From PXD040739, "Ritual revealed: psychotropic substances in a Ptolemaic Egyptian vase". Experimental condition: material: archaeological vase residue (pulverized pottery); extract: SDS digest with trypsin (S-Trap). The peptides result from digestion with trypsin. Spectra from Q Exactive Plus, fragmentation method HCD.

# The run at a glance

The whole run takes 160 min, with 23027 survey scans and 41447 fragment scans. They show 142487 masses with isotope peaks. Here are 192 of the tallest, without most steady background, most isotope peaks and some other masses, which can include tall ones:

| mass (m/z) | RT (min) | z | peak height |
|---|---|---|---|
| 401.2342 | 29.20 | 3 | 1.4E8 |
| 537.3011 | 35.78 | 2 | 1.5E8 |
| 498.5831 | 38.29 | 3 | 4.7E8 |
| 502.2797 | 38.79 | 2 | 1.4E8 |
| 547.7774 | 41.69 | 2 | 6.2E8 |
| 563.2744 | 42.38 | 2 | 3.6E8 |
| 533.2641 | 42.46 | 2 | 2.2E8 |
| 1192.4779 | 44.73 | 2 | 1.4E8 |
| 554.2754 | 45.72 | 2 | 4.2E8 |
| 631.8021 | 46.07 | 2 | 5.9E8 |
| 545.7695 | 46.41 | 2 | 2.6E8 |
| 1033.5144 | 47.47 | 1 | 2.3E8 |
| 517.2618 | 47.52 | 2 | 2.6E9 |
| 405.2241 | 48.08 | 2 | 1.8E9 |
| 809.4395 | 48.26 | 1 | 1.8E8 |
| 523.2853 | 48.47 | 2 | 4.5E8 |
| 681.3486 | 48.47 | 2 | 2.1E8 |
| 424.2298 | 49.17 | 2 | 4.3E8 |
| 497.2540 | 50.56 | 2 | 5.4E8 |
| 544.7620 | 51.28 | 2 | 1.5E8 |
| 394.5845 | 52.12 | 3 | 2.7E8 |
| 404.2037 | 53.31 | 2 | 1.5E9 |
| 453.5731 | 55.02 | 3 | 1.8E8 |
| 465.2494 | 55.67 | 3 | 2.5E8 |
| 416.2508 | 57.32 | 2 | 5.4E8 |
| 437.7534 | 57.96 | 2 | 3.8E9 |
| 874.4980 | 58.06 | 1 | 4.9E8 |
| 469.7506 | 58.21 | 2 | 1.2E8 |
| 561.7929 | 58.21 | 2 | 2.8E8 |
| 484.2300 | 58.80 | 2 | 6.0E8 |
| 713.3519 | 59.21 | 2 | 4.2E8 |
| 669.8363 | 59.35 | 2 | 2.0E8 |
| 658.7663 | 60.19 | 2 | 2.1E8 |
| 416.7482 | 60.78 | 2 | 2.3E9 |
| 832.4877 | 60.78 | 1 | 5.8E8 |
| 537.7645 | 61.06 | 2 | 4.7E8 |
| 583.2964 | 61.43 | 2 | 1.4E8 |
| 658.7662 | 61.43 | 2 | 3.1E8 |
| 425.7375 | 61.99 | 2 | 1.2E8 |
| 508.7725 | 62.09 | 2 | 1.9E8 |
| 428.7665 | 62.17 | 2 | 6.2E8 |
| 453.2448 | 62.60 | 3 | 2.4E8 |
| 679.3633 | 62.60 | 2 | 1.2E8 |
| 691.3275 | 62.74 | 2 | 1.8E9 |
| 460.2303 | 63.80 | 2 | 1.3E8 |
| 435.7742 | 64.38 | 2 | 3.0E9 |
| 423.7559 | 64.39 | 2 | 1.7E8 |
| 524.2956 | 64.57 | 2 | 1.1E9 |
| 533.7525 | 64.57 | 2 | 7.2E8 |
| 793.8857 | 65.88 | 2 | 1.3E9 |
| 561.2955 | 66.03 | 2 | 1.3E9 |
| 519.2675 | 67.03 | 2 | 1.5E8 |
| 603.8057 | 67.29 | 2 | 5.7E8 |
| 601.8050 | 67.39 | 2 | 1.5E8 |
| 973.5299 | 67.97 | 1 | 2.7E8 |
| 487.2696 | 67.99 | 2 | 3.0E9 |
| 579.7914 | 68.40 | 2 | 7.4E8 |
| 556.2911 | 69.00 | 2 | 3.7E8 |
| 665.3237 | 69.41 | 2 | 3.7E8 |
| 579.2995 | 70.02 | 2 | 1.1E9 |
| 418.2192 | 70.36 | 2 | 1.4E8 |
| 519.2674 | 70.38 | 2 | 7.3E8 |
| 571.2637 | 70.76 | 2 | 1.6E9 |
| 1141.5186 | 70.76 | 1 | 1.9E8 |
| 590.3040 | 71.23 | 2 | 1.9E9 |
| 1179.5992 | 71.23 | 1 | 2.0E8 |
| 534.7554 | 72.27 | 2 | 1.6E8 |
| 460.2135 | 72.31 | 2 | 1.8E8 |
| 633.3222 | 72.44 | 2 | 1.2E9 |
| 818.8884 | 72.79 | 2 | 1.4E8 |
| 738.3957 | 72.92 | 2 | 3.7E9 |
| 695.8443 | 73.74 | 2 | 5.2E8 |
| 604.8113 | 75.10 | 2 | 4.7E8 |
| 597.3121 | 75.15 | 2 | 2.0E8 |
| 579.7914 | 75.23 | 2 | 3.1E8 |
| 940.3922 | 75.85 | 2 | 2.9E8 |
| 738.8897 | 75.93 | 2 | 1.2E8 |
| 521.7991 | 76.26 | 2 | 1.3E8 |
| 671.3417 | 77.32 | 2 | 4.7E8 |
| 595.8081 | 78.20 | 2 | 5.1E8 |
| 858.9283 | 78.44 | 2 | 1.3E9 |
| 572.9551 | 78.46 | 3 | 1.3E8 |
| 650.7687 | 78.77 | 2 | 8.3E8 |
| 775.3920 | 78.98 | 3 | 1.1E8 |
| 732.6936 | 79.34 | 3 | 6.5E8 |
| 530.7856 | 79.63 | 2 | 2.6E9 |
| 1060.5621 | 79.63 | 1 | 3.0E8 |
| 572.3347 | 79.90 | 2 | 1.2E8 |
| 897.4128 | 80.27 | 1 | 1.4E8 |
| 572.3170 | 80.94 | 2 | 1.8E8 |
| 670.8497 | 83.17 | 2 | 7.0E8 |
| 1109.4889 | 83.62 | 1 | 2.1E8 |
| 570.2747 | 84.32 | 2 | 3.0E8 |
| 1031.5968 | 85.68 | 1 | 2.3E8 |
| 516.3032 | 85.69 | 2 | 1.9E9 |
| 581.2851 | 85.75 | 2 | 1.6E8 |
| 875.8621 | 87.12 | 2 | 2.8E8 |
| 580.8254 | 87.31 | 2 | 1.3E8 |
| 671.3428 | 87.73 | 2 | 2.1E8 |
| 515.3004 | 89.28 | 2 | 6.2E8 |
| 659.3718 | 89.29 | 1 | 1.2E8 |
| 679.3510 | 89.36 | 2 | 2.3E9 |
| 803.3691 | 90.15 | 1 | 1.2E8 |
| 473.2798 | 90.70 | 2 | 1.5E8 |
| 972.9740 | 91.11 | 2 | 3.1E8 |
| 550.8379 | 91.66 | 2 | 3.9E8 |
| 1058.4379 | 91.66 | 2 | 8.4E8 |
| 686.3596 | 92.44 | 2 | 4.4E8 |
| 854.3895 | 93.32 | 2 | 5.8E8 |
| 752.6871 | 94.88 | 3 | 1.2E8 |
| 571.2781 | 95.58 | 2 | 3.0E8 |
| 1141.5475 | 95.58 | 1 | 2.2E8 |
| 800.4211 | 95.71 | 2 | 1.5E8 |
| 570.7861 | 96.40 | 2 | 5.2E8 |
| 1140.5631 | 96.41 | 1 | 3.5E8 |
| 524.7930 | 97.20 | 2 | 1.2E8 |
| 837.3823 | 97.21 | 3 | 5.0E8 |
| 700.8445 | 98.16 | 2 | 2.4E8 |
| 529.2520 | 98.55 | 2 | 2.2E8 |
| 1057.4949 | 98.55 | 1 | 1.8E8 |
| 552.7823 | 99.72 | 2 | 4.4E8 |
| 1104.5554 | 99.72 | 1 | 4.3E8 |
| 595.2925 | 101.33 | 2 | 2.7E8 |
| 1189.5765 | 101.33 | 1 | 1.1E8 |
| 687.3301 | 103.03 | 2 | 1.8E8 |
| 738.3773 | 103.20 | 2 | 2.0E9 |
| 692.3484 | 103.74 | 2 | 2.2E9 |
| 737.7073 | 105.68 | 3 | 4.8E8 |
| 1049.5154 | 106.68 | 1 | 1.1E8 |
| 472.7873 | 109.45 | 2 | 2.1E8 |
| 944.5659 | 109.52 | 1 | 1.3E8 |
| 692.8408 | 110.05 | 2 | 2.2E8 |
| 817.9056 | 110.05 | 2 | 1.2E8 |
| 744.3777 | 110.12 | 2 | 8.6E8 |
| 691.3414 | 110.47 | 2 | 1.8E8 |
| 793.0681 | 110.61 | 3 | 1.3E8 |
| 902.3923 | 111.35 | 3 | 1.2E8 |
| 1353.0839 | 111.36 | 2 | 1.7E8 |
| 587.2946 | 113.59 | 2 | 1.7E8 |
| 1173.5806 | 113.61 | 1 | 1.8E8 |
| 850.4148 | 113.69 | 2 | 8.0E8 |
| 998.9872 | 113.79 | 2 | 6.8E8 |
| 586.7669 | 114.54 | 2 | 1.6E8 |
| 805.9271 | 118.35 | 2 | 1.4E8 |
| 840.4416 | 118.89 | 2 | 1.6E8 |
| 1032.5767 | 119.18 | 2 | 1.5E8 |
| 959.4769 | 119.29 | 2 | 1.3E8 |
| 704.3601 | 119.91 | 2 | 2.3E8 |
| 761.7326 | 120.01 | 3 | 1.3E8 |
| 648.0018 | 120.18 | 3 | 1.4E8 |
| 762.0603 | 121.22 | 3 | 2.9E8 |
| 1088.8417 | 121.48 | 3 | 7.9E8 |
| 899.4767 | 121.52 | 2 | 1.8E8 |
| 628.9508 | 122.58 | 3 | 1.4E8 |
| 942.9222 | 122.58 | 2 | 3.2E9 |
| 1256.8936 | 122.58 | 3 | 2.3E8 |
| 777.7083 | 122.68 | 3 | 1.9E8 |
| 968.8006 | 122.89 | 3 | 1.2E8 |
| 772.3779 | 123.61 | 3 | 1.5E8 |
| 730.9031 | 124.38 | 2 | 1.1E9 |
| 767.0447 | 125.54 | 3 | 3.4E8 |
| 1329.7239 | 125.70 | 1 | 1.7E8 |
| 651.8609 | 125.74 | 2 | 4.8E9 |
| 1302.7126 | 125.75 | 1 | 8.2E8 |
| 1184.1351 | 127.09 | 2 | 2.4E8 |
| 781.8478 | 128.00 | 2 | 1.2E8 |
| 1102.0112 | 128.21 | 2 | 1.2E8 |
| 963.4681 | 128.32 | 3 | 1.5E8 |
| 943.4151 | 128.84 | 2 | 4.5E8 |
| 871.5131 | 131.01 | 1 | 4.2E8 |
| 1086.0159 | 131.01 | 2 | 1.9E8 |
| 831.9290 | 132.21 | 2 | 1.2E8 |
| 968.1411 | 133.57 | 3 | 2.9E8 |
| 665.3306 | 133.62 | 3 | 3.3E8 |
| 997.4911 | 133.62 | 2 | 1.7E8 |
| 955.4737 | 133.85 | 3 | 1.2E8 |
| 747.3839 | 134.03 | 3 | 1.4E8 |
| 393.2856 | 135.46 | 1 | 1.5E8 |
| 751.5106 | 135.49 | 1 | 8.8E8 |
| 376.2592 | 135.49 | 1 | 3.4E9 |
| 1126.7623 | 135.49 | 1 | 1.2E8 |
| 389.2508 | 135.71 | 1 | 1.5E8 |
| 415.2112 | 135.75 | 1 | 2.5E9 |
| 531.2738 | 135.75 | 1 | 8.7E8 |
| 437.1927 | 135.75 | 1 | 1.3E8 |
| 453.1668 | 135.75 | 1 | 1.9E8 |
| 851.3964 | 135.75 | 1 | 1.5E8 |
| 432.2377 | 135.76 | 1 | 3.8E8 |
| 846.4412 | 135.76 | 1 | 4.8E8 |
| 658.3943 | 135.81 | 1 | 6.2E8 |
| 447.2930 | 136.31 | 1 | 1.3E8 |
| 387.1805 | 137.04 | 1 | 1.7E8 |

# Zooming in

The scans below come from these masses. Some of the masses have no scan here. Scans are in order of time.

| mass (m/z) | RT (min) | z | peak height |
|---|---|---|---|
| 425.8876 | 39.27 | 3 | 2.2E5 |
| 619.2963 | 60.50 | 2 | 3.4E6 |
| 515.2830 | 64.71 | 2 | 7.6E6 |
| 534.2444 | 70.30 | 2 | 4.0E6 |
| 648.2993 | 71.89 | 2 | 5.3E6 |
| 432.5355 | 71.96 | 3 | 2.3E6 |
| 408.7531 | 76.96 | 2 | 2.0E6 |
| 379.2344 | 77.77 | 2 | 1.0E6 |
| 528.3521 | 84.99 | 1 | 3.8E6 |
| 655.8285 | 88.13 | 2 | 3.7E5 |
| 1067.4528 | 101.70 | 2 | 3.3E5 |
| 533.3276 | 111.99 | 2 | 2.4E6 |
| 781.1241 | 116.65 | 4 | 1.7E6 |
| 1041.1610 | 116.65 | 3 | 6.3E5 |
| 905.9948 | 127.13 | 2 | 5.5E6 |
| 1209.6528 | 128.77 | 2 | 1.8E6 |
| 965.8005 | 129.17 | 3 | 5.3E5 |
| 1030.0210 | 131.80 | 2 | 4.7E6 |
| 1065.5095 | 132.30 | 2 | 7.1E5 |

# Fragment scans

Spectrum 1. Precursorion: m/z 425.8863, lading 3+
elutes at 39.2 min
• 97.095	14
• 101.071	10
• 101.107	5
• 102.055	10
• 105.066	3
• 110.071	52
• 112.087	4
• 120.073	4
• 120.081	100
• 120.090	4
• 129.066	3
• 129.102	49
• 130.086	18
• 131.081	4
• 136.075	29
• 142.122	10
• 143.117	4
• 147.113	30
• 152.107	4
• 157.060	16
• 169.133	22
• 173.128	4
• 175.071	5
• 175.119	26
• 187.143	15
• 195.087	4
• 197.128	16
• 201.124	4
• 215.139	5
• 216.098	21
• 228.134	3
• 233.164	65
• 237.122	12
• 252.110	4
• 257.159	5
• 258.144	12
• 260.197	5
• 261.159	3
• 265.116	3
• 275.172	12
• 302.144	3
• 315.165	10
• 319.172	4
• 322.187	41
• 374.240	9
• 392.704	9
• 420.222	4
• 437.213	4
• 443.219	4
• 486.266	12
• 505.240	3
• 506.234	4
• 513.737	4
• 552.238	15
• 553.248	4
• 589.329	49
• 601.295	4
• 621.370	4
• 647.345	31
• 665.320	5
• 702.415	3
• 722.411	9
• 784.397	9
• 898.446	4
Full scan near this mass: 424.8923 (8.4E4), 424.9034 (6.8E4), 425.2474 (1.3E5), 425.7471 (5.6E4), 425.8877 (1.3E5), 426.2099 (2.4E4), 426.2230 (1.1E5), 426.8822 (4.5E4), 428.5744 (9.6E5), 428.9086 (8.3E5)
Candidates:
  LTYNHGGITGSR, 0.99
Fragment assignments: [(175.119, "y1+"), (319.172, "y3+"), (420.222, "y4+"), (647.345, "y7+"), (784.397, "y8+"), (392.704, "y8++"), (898.446, "y9+"), (215.139, "b2+"), (302.144, "y3-NH3+"), (197.128, "b2-H2O+"), (187.143, "a2+"), (228.134, "int GGI"), (252.110, "int HGG"), (110.071, "immonium H"), (112.087, "immonium R-NH3"), (136.075, "immonium Y")]

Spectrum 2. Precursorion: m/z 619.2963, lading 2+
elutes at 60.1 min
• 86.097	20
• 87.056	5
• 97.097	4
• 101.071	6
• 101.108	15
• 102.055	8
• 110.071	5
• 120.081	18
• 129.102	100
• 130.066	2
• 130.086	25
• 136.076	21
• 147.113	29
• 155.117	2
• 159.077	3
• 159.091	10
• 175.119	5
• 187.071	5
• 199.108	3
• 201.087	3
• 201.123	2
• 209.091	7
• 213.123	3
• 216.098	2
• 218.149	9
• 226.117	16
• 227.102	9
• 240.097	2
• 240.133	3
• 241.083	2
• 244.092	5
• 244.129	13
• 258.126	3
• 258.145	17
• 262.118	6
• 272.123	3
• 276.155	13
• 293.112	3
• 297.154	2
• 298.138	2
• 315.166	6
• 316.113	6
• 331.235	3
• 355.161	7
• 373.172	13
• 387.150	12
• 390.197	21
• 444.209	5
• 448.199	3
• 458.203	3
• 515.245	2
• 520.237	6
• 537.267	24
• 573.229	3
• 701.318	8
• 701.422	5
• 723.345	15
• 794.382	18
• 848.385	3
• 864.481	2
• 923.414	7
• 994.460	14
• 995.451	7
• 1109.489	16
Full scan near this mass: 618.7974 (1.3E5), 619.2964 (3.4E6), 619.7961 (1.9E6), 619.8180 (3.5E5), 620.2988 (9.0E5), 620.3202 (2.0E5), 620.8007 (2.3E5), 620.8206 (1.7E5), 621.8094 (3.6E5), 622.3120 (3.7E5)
Candidates:
  KDAEAWFNEK, 0.99
Fragment assignments: [(147.113, "y1+"), (276.155, "y2+"), (390.197, "y3+"), (537.267, "y4+"), (723.345, "y5+"), (794.382, "y6+"), (994.460, "y8+"), (1109.489, "y9+"), (244.129, "b2+"), (315.166, "b3+"), (444.209, "b4+"), (515.245, "b5+"), (258.126, "b5++"), (701.318, "b6+"), (848.385, "b7+"), (129.102, "y1-H2O+"), (130.086, "y1-NH3+"), (258.145, "y2-H2O+"), (373.172, "y3-NH3+"), (520.237, "y4-NH3+"), (226.117, "b2-H2O+"), (227.102, "b2-NH3+"), (297.154, "b3-H2O+"), (298.138, "b3-NH3+"), (101.108, "a1+"), (159.077, "int DA-CO"), (187.071, "int DA"), (201.087, "int AE"), (216.098, "int NE-CO"), (244.092, "int NE"), (262.118, "int FN"), (272.123, "int AEA"), (316.113, "int DAE"), (387.150, "int DAEA"), (448.199, "int WFN"), (458.203, "int AEAW"), (87.056, "immonium N"), (102.055, "immonium E"), (120.081, "immonium F"), (159.091, "immonium W")]

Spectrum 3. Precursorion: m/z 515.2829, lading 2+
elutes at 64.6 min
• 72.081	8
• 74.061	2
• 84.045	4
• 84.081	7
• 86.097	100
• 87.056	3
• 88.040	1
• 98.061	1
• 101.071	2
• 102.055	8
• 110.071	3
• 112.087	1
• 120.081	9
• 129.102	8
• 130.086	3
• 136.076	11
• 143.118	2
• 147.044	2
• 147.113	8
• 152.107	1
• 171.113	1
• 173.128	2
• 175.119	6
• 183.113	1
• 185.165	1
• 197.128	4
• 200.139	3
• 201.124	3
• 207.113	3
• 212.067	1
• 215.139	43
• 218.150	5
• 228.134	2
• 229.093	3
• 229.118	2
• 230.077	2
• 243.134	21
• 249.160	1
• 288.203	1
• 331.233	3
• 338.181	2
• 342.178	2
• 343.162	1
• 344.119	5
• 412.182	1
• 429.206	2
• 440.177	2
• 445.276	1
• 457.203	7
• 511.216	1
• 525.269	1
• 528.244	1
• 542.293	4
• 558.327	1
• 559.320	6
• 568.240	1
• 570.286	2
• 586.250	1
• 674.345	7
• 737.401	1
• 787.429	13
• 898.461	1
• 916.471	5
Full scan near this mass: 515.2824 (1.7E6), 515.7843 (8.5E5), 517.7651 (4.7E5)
Candidates:
  LELDNNIAK, 0.99
Fragment assignments: [(147.113, "y1+"), (218.150, "y2+"), (331.233, "y3+"), (445.276, "y4+"), (559.320, "y5+"), (674.345, "y6+"), (787.429, "y7+"), (916.471, "y8+"), (243.134, "b2+"), (129.102, "y1-H2O+"), (130.086, "y1-NH3+"), (200.139, "y2-H2O+"), (201.124, "y2-NH3+"), (542.293, "y5-NH3+"), (898.461, "y8-H2O+"), (215.139, "a2+"), (228.134, "int NI"), (229.093, "int NN"), (229.118, "int LD"), (230.077, "int DN"), (342.178, "int NNI"), (343.162, "int LDN"), (344.119, "int DNN"), (457.203, "int LDNN"), (84.045, "immonium E-H2O"), (84.081, "immonium K-NH3"), (86.097, "immonium L/I"), (87.056, "immonium N"), (88.040, "immonium D"), (102.055, "immonium E")]

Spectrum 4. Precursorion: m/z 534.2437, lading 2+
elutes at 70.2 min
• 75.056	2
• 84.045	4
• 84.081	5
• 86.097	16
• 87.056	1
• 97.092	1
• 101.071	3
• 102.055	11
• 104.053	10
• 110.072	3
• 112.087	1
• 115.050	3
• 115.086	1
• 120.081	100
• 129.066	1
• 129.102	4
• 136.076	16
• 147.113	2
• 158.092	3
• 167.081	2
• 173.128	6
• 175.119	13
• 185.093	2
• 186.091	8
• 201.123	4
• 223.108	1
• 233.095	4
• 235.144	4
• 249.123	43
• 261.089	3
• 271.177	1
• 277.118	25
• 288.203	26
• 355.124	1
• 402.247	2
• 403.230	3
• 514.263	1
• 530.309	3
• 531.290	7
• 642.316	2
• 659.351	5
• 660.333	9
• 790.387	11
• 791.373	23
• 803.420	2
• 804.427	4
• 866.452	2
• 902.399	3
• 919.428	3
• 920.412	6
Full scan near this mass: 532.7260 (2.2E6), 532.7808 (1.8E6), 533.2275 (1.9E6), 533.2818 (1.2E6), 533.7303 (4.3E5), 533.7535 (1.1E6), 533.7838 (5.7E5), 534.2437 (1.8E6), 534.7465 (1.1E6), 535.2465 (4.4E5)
Candidates:
  FEMEQN[+0.9840]LR, 0.90
  FEMEQ[+0.9840]NLR, 0.05
The fragments leave the site open.
Fragment assignments, taking the likeliest candidate: [(175.119, "y1+"), (288.203, "y2+"), (403.230, "y3+"), (531.290, "y4+"), (660.333, "y5+"), (791.373, "y6+"), (920.412, "y7+"), (277.118, "b2+"), (158.092, "y1-NH3+"), (271.177, "y2-NH3+"), (514.263, "y4-NH3+"), (642.316, "y5-H2O+"), (902.399, "y7-H2O+"), (249.123, "a2+"), (233.095, "int EM-CO"), (261.089, "int EM"), (84.045, "immonium E-H2O"), (86.097, "immonium L/I"), (101.071, "immonium Q"), (102.055, "immonium E"), (104.053, "immonium M"), (112.087, "immonium R-NH3"), (120.081, "immonium F")]

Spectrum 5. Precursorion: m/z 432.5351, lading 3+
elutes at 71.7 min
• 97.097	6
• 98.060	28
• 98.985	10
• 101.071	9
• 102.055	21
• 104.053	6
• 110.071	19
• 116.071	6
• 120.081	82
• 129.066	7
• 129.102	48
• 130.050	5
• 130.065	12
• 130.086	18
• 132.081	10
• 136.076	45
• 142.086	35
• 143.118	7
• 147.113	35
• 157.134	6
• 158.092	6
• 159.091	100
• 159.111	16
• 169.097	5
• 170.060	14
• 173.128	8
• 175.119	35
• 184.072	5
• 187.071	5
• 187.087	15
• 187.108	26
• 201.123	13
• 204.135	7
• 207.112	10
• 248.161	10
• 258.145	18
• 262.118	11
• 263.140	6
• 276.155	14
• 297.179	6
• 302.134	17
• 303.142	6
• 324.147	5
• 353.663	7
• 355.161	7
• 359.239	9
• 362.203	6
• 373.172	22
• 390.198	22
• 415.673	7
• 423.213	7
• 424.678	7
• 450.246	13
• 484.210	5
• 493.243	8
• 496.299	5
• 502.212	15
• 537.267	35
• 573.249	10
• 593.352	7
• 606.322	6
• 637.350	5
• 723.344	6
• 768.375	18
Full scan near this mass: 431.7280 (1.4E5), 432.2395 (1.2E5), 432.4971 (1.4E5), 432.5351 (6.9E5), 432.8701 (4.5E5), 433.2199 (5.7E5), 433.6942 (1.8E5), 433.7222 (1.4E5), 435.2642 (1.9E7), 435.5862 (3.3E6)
Against scan 2, this peptide measures about 58.01 Da heavier. The peaks in common include scan 2's y1+, y2+, y3+, y4+ and y5+. Shifted by that mass: scan 2's b2+ to 302.134, b3+ to 373.172, b4+ to 502.212, b5+ to 573.249.
Candidates:
  K[+58.0055]DAEAWFNEK, 0.75
Fragment assignments: [(147.113, "y1+"), (276.155, "y2+"), (390.198, "y3+"), (537.267, "y4+"), (723.344, "y5+"), (302.134, "b2+"), (373.172, "b3+"), (187.087, "b3++"), (502.212, "b4+"), (573.249, "b5+"), (129.102, "y1-H2O+"), (130.086, "y1-NH3+"), (258.145, "y2-H2O+"), (353.663, "y5-NH3++"), (355.161, "b3-H2O+"), (159.111, "a1+"), (187.071, "int DA"), (262.118, "int FN"), (102.055, "immonium E"), (120.081, "immonium F"), (159.091, "immonium W")]

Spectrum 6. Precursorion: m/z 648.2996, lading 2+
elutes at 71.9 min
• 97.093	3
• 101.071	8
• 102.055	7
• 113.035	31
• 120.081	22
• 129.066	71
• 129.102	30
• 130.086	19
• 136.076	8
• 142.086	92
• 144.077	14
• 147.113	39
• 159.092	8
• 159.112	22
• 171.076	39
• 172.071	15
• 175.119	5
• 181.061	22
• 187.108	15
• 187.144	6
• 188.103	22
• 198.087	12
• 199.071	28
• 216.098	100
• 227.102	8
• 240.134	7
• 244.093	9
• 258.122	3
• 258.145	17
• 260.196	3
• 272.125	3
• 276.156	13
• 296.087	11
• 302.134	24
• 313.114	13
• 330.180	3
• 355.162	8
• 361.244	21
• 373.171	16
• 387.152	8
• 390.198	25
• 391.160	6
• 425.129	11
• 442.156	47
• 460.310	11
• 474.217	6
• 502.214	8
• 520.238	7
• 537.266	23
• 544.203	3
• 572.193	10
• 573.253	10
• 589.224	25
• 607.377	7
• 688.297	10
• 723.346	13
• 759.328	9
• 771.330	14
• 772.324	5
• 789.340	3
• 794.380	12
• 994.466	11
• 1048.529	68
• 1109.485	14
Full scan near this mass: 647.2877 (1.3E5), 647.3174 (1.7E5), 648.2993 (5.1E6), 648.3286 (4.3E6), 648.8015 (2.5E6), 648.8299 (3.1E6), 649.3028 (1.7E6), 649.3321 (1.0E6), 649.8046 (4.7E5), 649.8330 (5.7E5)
Compared with scan 2, this peptide measures about 58.01 Da heavier. The peaks in common include scan 2's y1+, y2+, y3+, y4+, y5+, y6+, y8+ and y9+. Moved by the same mass: scan 2's b2+ to 302.134, b3+ to 373.171, b4+ to 502.214, b5+ to 573.253, b6+ to 759.328.
Candidates:
  K[+58.0055]DAEAWFNEK, 0.75
Fragment assignments: [(147.113, "y1+"), (276.156, "y2+"), (390.198, "y3+"), (537.266, "y4+"), (723.346, "y5+"), (794.380, "y6+"), (994.466, "y8+"), (1109.485, "y9+"), (302.134, "b2+"), (373.171, "b3+"), (502.214, "b4+"), (573.253, "b5+"), (759.328, "b6+"), (129.102, "y1-H2O+"), (130.086, "y1-NH3+"), (258.145, "y2-H2O+"), (520.238, "y4-NH3+"), (355.162, "b3-H2O+"), (159.112, "a1+"), (474.217, "a4+"), (272.125, "int AEA"), (387.152, "int DAEA"), (391.160, "int FNE"), (102.055, "immonium E"), (120.081, "immonium F"), (159.092, "immonium W")]

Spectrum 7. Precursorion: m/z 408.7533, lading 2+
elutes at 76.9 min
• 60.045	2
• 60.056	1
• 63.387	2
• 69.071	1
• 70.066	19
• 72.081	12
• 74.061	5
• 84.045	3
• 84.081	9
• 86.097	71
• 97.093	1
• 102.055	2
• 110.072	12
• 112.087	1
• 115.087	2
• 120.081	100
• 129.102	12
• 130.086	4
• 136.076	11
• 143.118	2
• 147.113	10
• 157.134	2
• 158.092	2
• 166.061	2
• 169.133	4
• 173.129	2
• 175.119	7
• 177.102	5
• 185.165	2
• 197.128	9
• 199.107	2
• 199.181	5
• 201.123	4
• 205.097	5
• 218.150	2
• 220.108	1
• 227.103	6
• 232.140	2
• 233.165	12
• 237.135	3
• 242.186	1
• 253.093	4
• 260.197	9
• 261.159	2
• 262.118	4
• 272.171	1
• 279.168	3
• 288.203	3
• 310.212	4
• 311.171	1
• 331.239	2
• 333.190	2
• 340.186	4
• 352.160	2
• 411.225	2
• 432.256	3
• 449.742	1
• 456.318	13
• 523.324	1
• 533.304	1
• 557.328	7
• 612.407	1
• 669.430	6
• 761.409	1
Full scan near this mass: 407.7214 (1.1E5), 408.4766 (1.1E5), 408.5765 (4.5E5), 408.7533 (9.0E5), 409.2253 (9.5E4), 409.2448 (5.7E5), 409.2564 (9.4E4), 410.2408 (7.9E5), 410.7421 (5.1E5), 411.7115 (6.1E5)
Candidates:
  FGGVPVIK, 0.99
Fragment assignments: [(147.113, "y1+"), (260.197, "y2+"), (456.318, "y4+"), (612.407, "y6+"), (669.430, "y7+"), (205.097, "b2+"), (262.118, "b3+"), (129.102, "y1-H2O+"), (130.086, "y1-NH3+"), (242.186, "y2-H2O+"), (177.102, "a2+"), (169.133, "int VP-CO"), (197.128, "int VP"), (310.212, "int PVI"), (311.171, "int GGVP"), (70.066, "immonium P"), (72.081, "immonium V"), (84.081, "immonium K-NH3"), (86.097, "immonium L/I"), (120.081, "immonium F")]

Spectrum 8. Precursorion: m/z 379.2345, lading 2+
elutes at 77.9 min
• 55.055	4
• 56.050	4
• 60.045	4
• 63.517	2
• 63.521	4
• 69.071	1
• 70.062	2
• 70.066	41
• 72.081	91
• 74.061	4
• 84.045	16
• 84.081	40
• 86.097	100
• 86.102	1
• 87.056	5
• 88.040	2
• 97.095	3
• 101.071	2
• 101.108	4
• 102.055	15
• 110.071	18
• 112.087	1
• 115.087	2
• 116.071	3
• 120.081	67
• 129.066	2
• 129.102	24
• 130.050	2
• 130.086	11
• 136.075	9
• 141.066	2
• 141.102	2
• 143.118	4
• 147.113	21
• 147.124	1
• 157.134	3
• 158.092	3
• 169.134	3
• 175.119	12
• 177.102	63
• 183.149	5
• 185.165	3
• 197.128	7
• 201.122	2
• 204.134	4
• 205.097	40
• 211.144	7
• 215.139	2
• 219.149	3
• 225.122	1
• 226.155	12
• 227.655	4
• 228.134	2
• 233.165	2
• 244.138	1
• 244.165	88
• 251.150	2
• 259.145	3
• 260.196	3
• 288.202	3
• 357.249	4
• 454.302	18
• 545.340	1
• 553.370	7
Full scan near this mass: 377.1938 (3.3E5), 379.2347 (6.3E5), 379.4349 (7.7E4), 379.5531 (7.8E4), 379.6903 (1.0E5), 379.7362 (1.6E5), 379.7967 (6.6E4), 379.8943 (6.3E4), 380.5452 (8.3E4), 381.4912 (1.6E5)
Candidates:
  GFVPLPK, 0.95
Fragment assignments: [(147.113, "y1+"), (244.165, "y2+"), (357.249, "y3+"), (454.302, "y4+"), (227.655, "y4++"), (553.370, "y5+"), (205.097, "b2+"), (129.102, "y1-H2O+"), (130.086, "y1-NH3+"), (226.155, "y2-H2O+"), (177.102, "a2+"), (169.134, "int VP-CO"), (183.149, "int PL-CO"), (197.128, "int VP"), (211.144, "int PL"), (70.066, "immonium P"), (72.081, "immonium V"), (84.081, "immonium K-NH3"), (86.097, "immonium L/I"), (101.108, "immonium K"), (120.081, "immonium F")]

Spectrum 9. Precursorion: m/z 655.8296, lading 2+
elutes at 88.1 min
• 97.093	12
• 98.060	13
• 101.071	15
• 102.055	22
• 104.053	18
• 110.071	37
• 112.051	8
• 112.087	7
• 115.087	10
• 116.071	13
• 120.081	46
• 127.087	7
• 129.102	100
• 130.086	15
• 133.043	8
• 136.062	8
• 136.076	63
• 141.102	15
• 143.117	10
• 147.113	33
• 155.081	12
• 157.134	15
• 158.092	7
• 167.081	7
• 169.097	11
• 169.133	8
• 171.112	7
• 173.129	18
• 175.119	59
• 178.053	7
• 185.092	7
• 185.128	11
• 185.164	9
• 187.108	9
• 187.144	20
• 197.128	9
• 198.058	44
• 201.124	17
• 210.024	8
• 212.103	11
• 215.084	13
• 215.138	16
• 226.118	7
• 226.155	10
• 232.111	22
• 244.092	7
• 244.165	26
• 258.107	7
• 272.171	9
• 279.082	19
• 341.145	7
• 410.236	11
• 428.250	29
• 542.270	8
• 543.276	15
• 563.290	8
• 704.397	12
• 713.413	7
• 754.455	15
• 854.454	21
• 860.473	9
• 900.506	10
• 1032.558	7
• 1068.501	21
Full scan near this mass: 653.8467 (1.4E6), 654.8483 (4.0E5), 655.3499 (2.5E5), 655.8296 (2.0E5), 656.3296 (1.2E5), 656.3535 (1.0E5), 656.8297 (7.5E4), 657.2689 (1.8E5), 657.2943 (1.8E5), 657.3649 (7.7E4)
Candidates:
  M[+15.9949]MATFSVVPSPK, 0.60
  MM[+15.9949]ATFSVVPSPK, 0.40
The fragments leave the site open.
Fragment assignments, taking the likeliest candidate: [(147.113, "y1+"), (244.165, "y2+"), (428.250, "y4+"), (713.413, "y7+"), (860.473, "y8+"), (1032.558, "y10+"), (279.082, "b2+"), (129.102, "y1-H2O+"), (130.086, "y1-NH3+"), (226.155, "y2-H2O+"), (410.236, "y4-H2O+"), (215.084, "b2-CH4SO+"), (104.053, "immonium M"), (120.081, "immonium F")]

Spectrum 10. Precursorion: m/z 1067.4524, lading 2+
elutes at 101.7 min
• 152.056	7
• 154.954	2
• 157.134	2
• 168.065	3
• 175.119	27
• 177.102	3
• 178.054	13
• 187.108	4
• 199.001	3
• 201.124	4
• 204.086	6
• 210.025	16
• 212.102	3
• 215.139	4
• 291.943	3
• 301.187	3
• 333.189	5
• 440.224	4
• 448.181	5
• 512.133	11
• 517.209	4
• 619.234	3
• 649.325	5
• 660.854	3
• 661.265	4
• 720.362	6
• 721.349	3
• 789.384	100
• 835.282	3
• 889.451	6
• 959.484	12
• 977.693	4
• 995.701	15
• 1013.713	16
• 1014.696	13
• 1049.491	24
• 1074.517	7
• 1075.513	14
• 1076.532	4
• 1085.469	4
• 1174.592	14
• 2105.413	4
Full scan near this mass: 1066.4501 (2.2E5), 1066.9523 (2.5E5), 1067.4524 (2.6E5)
Candidates: none found

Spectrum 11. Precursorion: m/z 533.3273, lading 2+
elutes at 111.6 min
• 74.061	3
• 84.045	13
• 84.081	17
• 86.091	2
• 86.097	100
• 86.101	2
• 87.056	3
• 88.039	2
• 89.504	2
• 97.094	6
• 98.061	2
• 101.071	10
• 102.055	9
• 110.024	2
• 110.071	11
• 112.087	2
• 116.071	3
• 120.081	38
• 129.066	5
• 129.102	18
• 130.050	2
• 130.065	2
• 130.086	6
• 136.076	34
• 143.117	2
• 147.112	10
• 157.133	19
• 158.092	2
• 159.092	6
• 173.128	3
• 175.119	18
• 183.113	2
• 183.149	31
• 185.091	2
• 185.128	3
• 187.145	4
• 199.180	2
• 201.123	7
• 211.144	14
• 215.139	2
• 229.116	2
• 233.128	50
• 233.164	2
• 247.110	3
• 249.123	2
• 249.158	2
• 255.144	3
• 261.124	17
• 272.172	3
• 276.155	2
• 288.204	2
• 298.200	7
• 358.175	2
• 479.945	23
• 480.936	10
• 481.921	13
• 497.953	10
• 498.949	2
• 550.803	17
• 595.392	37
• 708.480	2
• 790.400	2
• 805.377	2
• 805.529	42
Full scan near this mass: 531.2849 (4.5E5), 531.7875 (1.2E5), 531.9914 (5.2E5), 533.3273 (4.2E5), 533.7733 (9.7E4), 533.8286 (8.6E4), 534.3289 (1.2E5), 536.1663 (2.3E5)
Candidates: unassigned

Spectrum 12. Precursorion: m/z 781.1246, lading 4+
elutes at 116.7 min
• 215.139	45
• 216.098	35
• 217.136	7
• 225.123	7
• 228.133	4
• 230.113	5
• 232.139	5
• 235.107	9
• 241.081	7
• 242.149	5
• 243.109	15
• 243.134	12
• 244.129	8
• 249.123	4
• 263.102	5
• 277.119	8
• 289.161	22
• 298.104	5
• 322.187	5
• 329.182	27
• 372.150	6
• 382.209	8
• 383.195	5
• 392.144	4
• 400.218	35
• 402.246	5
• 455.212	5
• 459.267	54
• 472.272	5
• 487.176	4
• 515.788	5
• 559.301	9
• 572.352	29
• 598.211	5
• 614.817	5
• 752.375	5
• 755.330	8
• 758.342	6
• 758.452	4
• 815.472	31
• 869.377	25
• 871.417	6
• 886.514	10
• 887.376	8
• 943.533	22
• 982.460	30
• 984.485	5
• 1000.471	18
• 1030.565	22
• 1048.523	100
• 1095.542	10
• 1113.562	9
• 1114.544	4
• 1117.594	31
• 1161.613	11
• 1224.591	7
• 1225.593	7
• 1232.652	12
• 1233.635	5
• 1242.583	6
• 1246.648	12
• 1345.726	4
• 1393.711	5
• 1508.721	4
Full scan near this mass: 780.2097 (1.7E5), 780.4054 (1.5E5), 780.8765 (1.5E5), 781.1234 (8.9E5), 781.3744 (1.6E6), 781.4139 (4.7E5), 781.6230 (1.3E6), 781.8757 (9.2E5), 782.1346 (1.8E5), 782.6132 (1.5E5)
Candidates:
  EIETYHNLLEGGQEDFESSGAGK[+58.0055]IGLGGR, 0.75
Fragment assignments: [(232.139, "y2+"), (289.161, "y3+"), (402.246, "y4+"), (459.267, "y5+"), (572.352, "y6+"), (758.452, "y7+"), (815.472, "y8+"), (886.514, "y9+"), (943.533, "y10+"), (472.272, "y10++"), (1030.565, "y11+"), (515.788, "y11++"), (1117.594, "y12+"), (559.301, "y12++"), (1246.648, "y13+"), (1393.711, "y14+"), (1508.721, "y15+"), (243.134, "b2+"), (887.376, "b7+"), (1000.471, "b8+"), (1113.562, "b9+"), (1242.583, "b10+"), (614.817, "y13-H2O++"), (225.123, "b2-H2O+"), (455.212, "b4-H2O+"), (755.330, "b6-H2O+"), (869.377, "b7-H2O+"), (982.460, "b8-H2O+"), (1095.542, "b9-H2O+"), (1224.591, "b10-H2O+"), (1225.593, "b10-NH3+"), (215.139, "a2+"), (216.098, "int SGA"), (228.133, "int NL"), (235.107, "int DF-CO"), (243.109, "int GGQ"), (244.129, "int GK[+58.0055]"), (249.123, "int FE-CO"), (263.102, "int DF"), (277.119, "int FE"), (372.150, "int EGGQ"), (392.144, "int EDF")]

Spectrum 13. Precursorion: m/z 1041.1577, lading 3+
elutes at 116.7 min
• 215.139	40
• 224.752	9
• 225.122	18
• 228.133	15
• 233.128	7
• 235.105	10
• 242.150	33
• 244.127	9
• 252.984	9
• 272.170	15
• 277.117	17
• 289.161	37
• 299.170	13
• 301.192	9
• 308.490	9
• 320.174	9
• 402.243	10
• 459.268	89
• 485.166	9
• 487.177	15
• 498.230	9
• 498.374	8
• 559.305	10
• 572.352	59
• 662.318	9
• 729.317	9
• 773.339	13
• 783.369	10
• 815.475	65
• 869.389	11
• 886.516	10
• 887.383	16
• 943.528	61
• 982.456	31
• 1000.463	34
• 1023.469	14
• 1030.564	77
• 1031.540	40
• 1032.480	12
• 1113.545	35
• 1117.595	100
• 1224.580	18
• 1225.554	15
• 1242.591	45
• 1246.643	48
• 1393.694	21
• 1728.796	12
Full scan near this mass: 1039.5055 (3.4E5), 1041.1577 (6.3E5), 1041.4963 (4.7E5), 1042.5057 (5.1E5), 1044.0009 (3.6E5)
Candidates:
  EIETYHNLLEGGQEDFESSGAGK[+58.0055]IGLGGR, 0.75
Fragment assignments: [(289.161, "y3+"), (402.243, "y4+"), (459.268, "y5+"), (572.352, "y6+"), (815.475, "y8+"), (886.516, "y9+"), (943.528, "y10+"), (1030.564, "y11+"), (1117.595, "y12+"), (559.305, "y12++"), (1246.643, "y13+"), (1393.694, "y14+"), (773.339, "b6+"), (887.383, "b7+"), (1000.463, "b8+"), (1113.545, "b9+"), (1242.591, "b10+"), (1728.796, "b15+"), (225.122, "b2-H2O+"), (869.389, "b7-H2O+"), (982.456, "b8-H2O+"), (1224.580, "b10-H2O+"), (1225.554, "b10-NH3+"), (215.139, "a2+"), (228.133, "int NL"), (244.127, "int GK[+58.0055]"), (277.117, "int FE")]

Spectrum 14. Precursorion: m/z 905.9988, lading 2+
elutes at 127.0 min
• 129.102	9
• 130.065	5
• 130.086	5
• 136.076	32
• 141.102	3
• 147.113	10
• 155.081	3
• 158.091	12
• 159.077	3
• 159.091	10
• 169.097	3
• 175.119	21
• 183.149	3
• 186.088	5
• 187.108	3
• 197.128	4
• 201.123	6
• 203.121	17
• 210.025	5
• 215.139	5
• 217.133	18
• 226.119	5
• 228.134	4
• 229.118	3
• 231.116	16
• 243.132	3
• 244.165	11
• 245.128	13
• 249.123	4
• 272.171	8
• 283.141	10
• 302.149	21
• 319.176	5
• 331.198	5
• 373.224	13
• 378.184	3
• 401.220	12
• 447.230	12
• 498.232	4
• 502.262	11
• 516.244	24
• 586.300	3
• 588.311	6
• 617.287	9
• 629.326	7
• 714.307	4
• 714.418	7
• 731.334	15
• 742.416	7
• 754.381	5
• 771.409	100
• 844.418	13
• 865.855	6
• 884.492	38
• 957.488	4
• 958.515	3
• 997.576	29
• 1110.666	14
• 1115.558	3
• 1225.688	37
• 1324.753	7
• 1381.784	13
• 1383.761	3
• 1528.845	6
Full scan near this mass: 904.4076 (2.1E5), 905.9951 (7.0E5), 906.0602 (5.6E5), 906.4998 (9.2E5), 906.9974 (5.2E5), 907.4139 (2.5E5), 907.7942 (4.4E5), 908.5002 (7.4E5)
Candidates:
  NAPFGVDLLLPQVGGSAR, 0.99
Fragment assignments: [(175.119, "y1+"), (447.230, "y5+"), (771.409, "y8+"), (884.492, "y9+"), (997.576, "y10+"), (1110.666, "y11+"), (1225.688, "y12+"), (1324.753, "y13+"), (1381.784, "y14+"), (1528.845, "y15+"), (186.088, "b2+"), (283.141, "b3+"), (586.300, "b6+"), (754.381, "y8-NH3+"), (158.091, "a2+"), (141.102, "int AP-CO"), (159.077, "int SA"), (169.097, "int AP"), (201.123, "int DL-CO"), (217.133, "int PF-CO"), (226.119, "int PQ"), (228.134, "int QV"), (229.118, "int DL"), (245.128, "int PF"), (302.149, "int PFG"), (401.220, "int PFGV"), (516.244, "int PFGVD"), (629.326, "int PFGVDL")]

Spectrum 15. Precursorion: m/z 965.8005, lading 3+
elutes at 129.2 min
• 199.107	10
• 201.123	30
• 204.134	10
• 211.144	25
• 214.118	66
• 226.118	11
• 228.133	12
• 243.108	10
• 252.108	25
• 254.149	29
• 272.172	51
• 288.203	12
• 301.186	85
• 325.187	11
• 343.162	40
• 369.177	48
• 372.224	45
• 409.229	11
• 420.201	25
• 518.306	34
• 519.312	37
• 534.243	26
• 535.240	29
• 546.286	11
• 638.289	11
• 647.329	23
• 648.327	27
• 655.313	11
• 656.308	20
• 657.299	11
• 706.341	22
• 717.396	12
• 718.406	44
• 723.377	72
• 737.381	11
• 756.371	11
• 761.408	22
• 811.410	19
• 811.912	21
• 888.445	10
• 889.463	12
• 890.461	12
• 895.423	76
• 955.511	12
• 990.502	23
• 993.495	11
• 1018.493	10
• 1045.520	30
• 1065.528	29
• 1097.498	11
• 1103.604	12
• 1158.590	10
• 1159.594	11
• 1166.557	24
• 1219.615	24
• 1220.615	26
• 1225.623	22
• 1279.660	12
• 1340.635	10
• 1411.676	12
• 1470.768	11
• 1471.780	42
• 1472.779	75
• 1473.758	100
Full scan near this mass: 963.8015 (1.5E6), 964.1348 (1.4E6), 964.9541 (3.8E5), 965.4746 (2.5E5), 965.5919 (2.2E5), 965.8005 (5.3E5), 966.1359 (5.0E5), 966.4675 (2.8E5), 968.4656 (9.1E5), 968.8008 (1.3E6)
Candidates:
  NHKEEMSQLTGQNSGDVNVEINVAPGK, 0.20
  GEDGEMVKLENLFEALNNKN[+0.9840]C[+57.0215]QALR picked at isotope +2, 0.15
  GEDGEMVKLENLFEALNN[+0.9840]KNC[+57.0215]QALR picked at isotope +2, 0.15
  GEDGEMVKLEN[+0.9840]LFEALNNKNC[+57.0215]QALR picked at isotope +2, 0.10
Fragment assignments, taking the likeliest candidate: [(204.134, "y2+"), (301.186, "y3+"), (372.224, "y4+"), (252.108, "b2+"), (638.289, "b5+"), (1097.498, "b9+"), (811.912, "y16-H2O++")]

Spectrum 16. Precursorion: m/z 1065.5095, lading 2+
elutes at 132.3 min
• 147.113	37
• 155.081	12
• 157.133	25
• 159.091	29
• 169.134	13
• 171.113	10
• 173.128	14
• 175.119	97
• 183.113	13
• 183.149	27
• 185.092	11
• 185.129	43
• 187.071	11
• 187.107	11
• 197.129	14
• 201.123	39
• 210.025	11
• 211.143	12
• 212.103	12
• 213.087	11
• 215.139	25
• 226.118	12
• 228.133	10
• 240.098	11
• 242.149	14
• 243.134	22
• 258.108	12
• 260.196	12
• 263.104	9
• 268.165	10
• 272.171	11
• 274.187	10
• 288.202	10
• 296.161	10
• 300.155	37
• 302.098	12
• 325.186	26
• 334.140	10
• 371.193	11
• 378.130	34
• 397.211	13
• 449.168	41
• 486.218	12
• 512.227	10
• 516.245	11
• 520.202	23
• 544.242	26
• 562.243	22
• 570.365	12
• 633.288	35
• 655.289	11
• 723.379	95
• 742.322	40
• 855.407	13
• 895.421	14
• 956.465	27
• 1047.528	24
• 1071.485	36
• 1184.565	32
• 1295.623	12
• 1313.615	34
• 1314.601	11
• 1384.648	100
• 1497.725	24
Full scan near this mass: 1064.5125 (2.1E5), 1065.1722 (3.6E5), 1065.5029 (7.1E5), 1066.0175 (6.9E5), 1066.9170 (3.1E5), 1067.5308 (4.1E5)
Candidates:
  LAFDDAIAELDTLSEESYK, 0.99
Fragment assignments: [(147.113, "y1+"), (397.211, "y3+"), (655.289, "y5+"), (742.322, "y6+"), (855.407, "y7+"), (956.465, "y8+"), (1071.485, "y9+"), (1184.565, "y10+"), (1313.615, "y11+"), (1384.648, "y12+"), (1497.725, "y13+"), (185.129, "b2+"), (562.243, "b5+"), (633.288, "b6+"), (1295.623, "y11-H2O+"), (544.242, "b5-H2O+"), (157.133, "a2+"), (300.155, "int DAI"), (302.098, "int DDA"), (334.140, "int AFD"), (371.193, "int DAIA"), (378.130, "int FDD"), (449.168, "int AFDD")]

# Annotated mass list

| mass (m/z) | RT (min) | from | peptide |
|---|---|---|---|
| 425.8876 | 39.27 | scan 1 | LTYNHGGITGSR |
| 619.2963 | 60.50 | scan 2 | KDAEAWFNEK |
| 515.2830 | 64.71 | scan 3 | LELDNNIAK |
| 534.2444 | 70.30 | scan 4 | FEMEQN[+0.9840]LR (site uncertain) |
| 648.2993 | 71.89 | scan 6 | K[+58.0055]DAEAWFNEK (uncertain) |
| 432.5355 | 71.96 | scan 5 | K[+58.0055]DAEAWFNEK (uncertain) |
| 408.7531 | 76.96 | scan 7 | FGGVPVIK |
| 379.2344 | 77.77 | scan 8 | GFVPLPK |
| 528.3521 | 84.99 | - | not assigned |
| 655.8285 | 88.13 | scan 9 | M[+15.9949]MATFSVVPSPK (site uncertain) |
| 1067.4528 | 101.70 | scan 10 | not assigned |
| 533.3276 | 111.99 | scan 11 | not assigned |
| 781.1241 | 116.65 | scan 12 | EIETYHNLLEGGQEDFESSGAGK[+58.0055]IGLGGR (uncertain) |
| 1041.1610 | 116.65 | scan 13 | EIETYHNLLEGGQEDFESSGAGK[+58.0055]IGLGGR (uncertain) |
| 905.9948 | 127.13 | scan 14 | NAPFGVDLLLPQVGGSAR |
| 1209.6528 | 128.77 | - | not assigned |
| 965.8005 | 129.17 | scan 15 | NHKEEMSQLTGQNSGDVNVEINVAPGK (only a guess) |
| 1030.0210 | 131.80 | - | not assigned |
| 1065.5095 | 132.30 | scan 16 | LAFDDAIAELDTLSEESYK |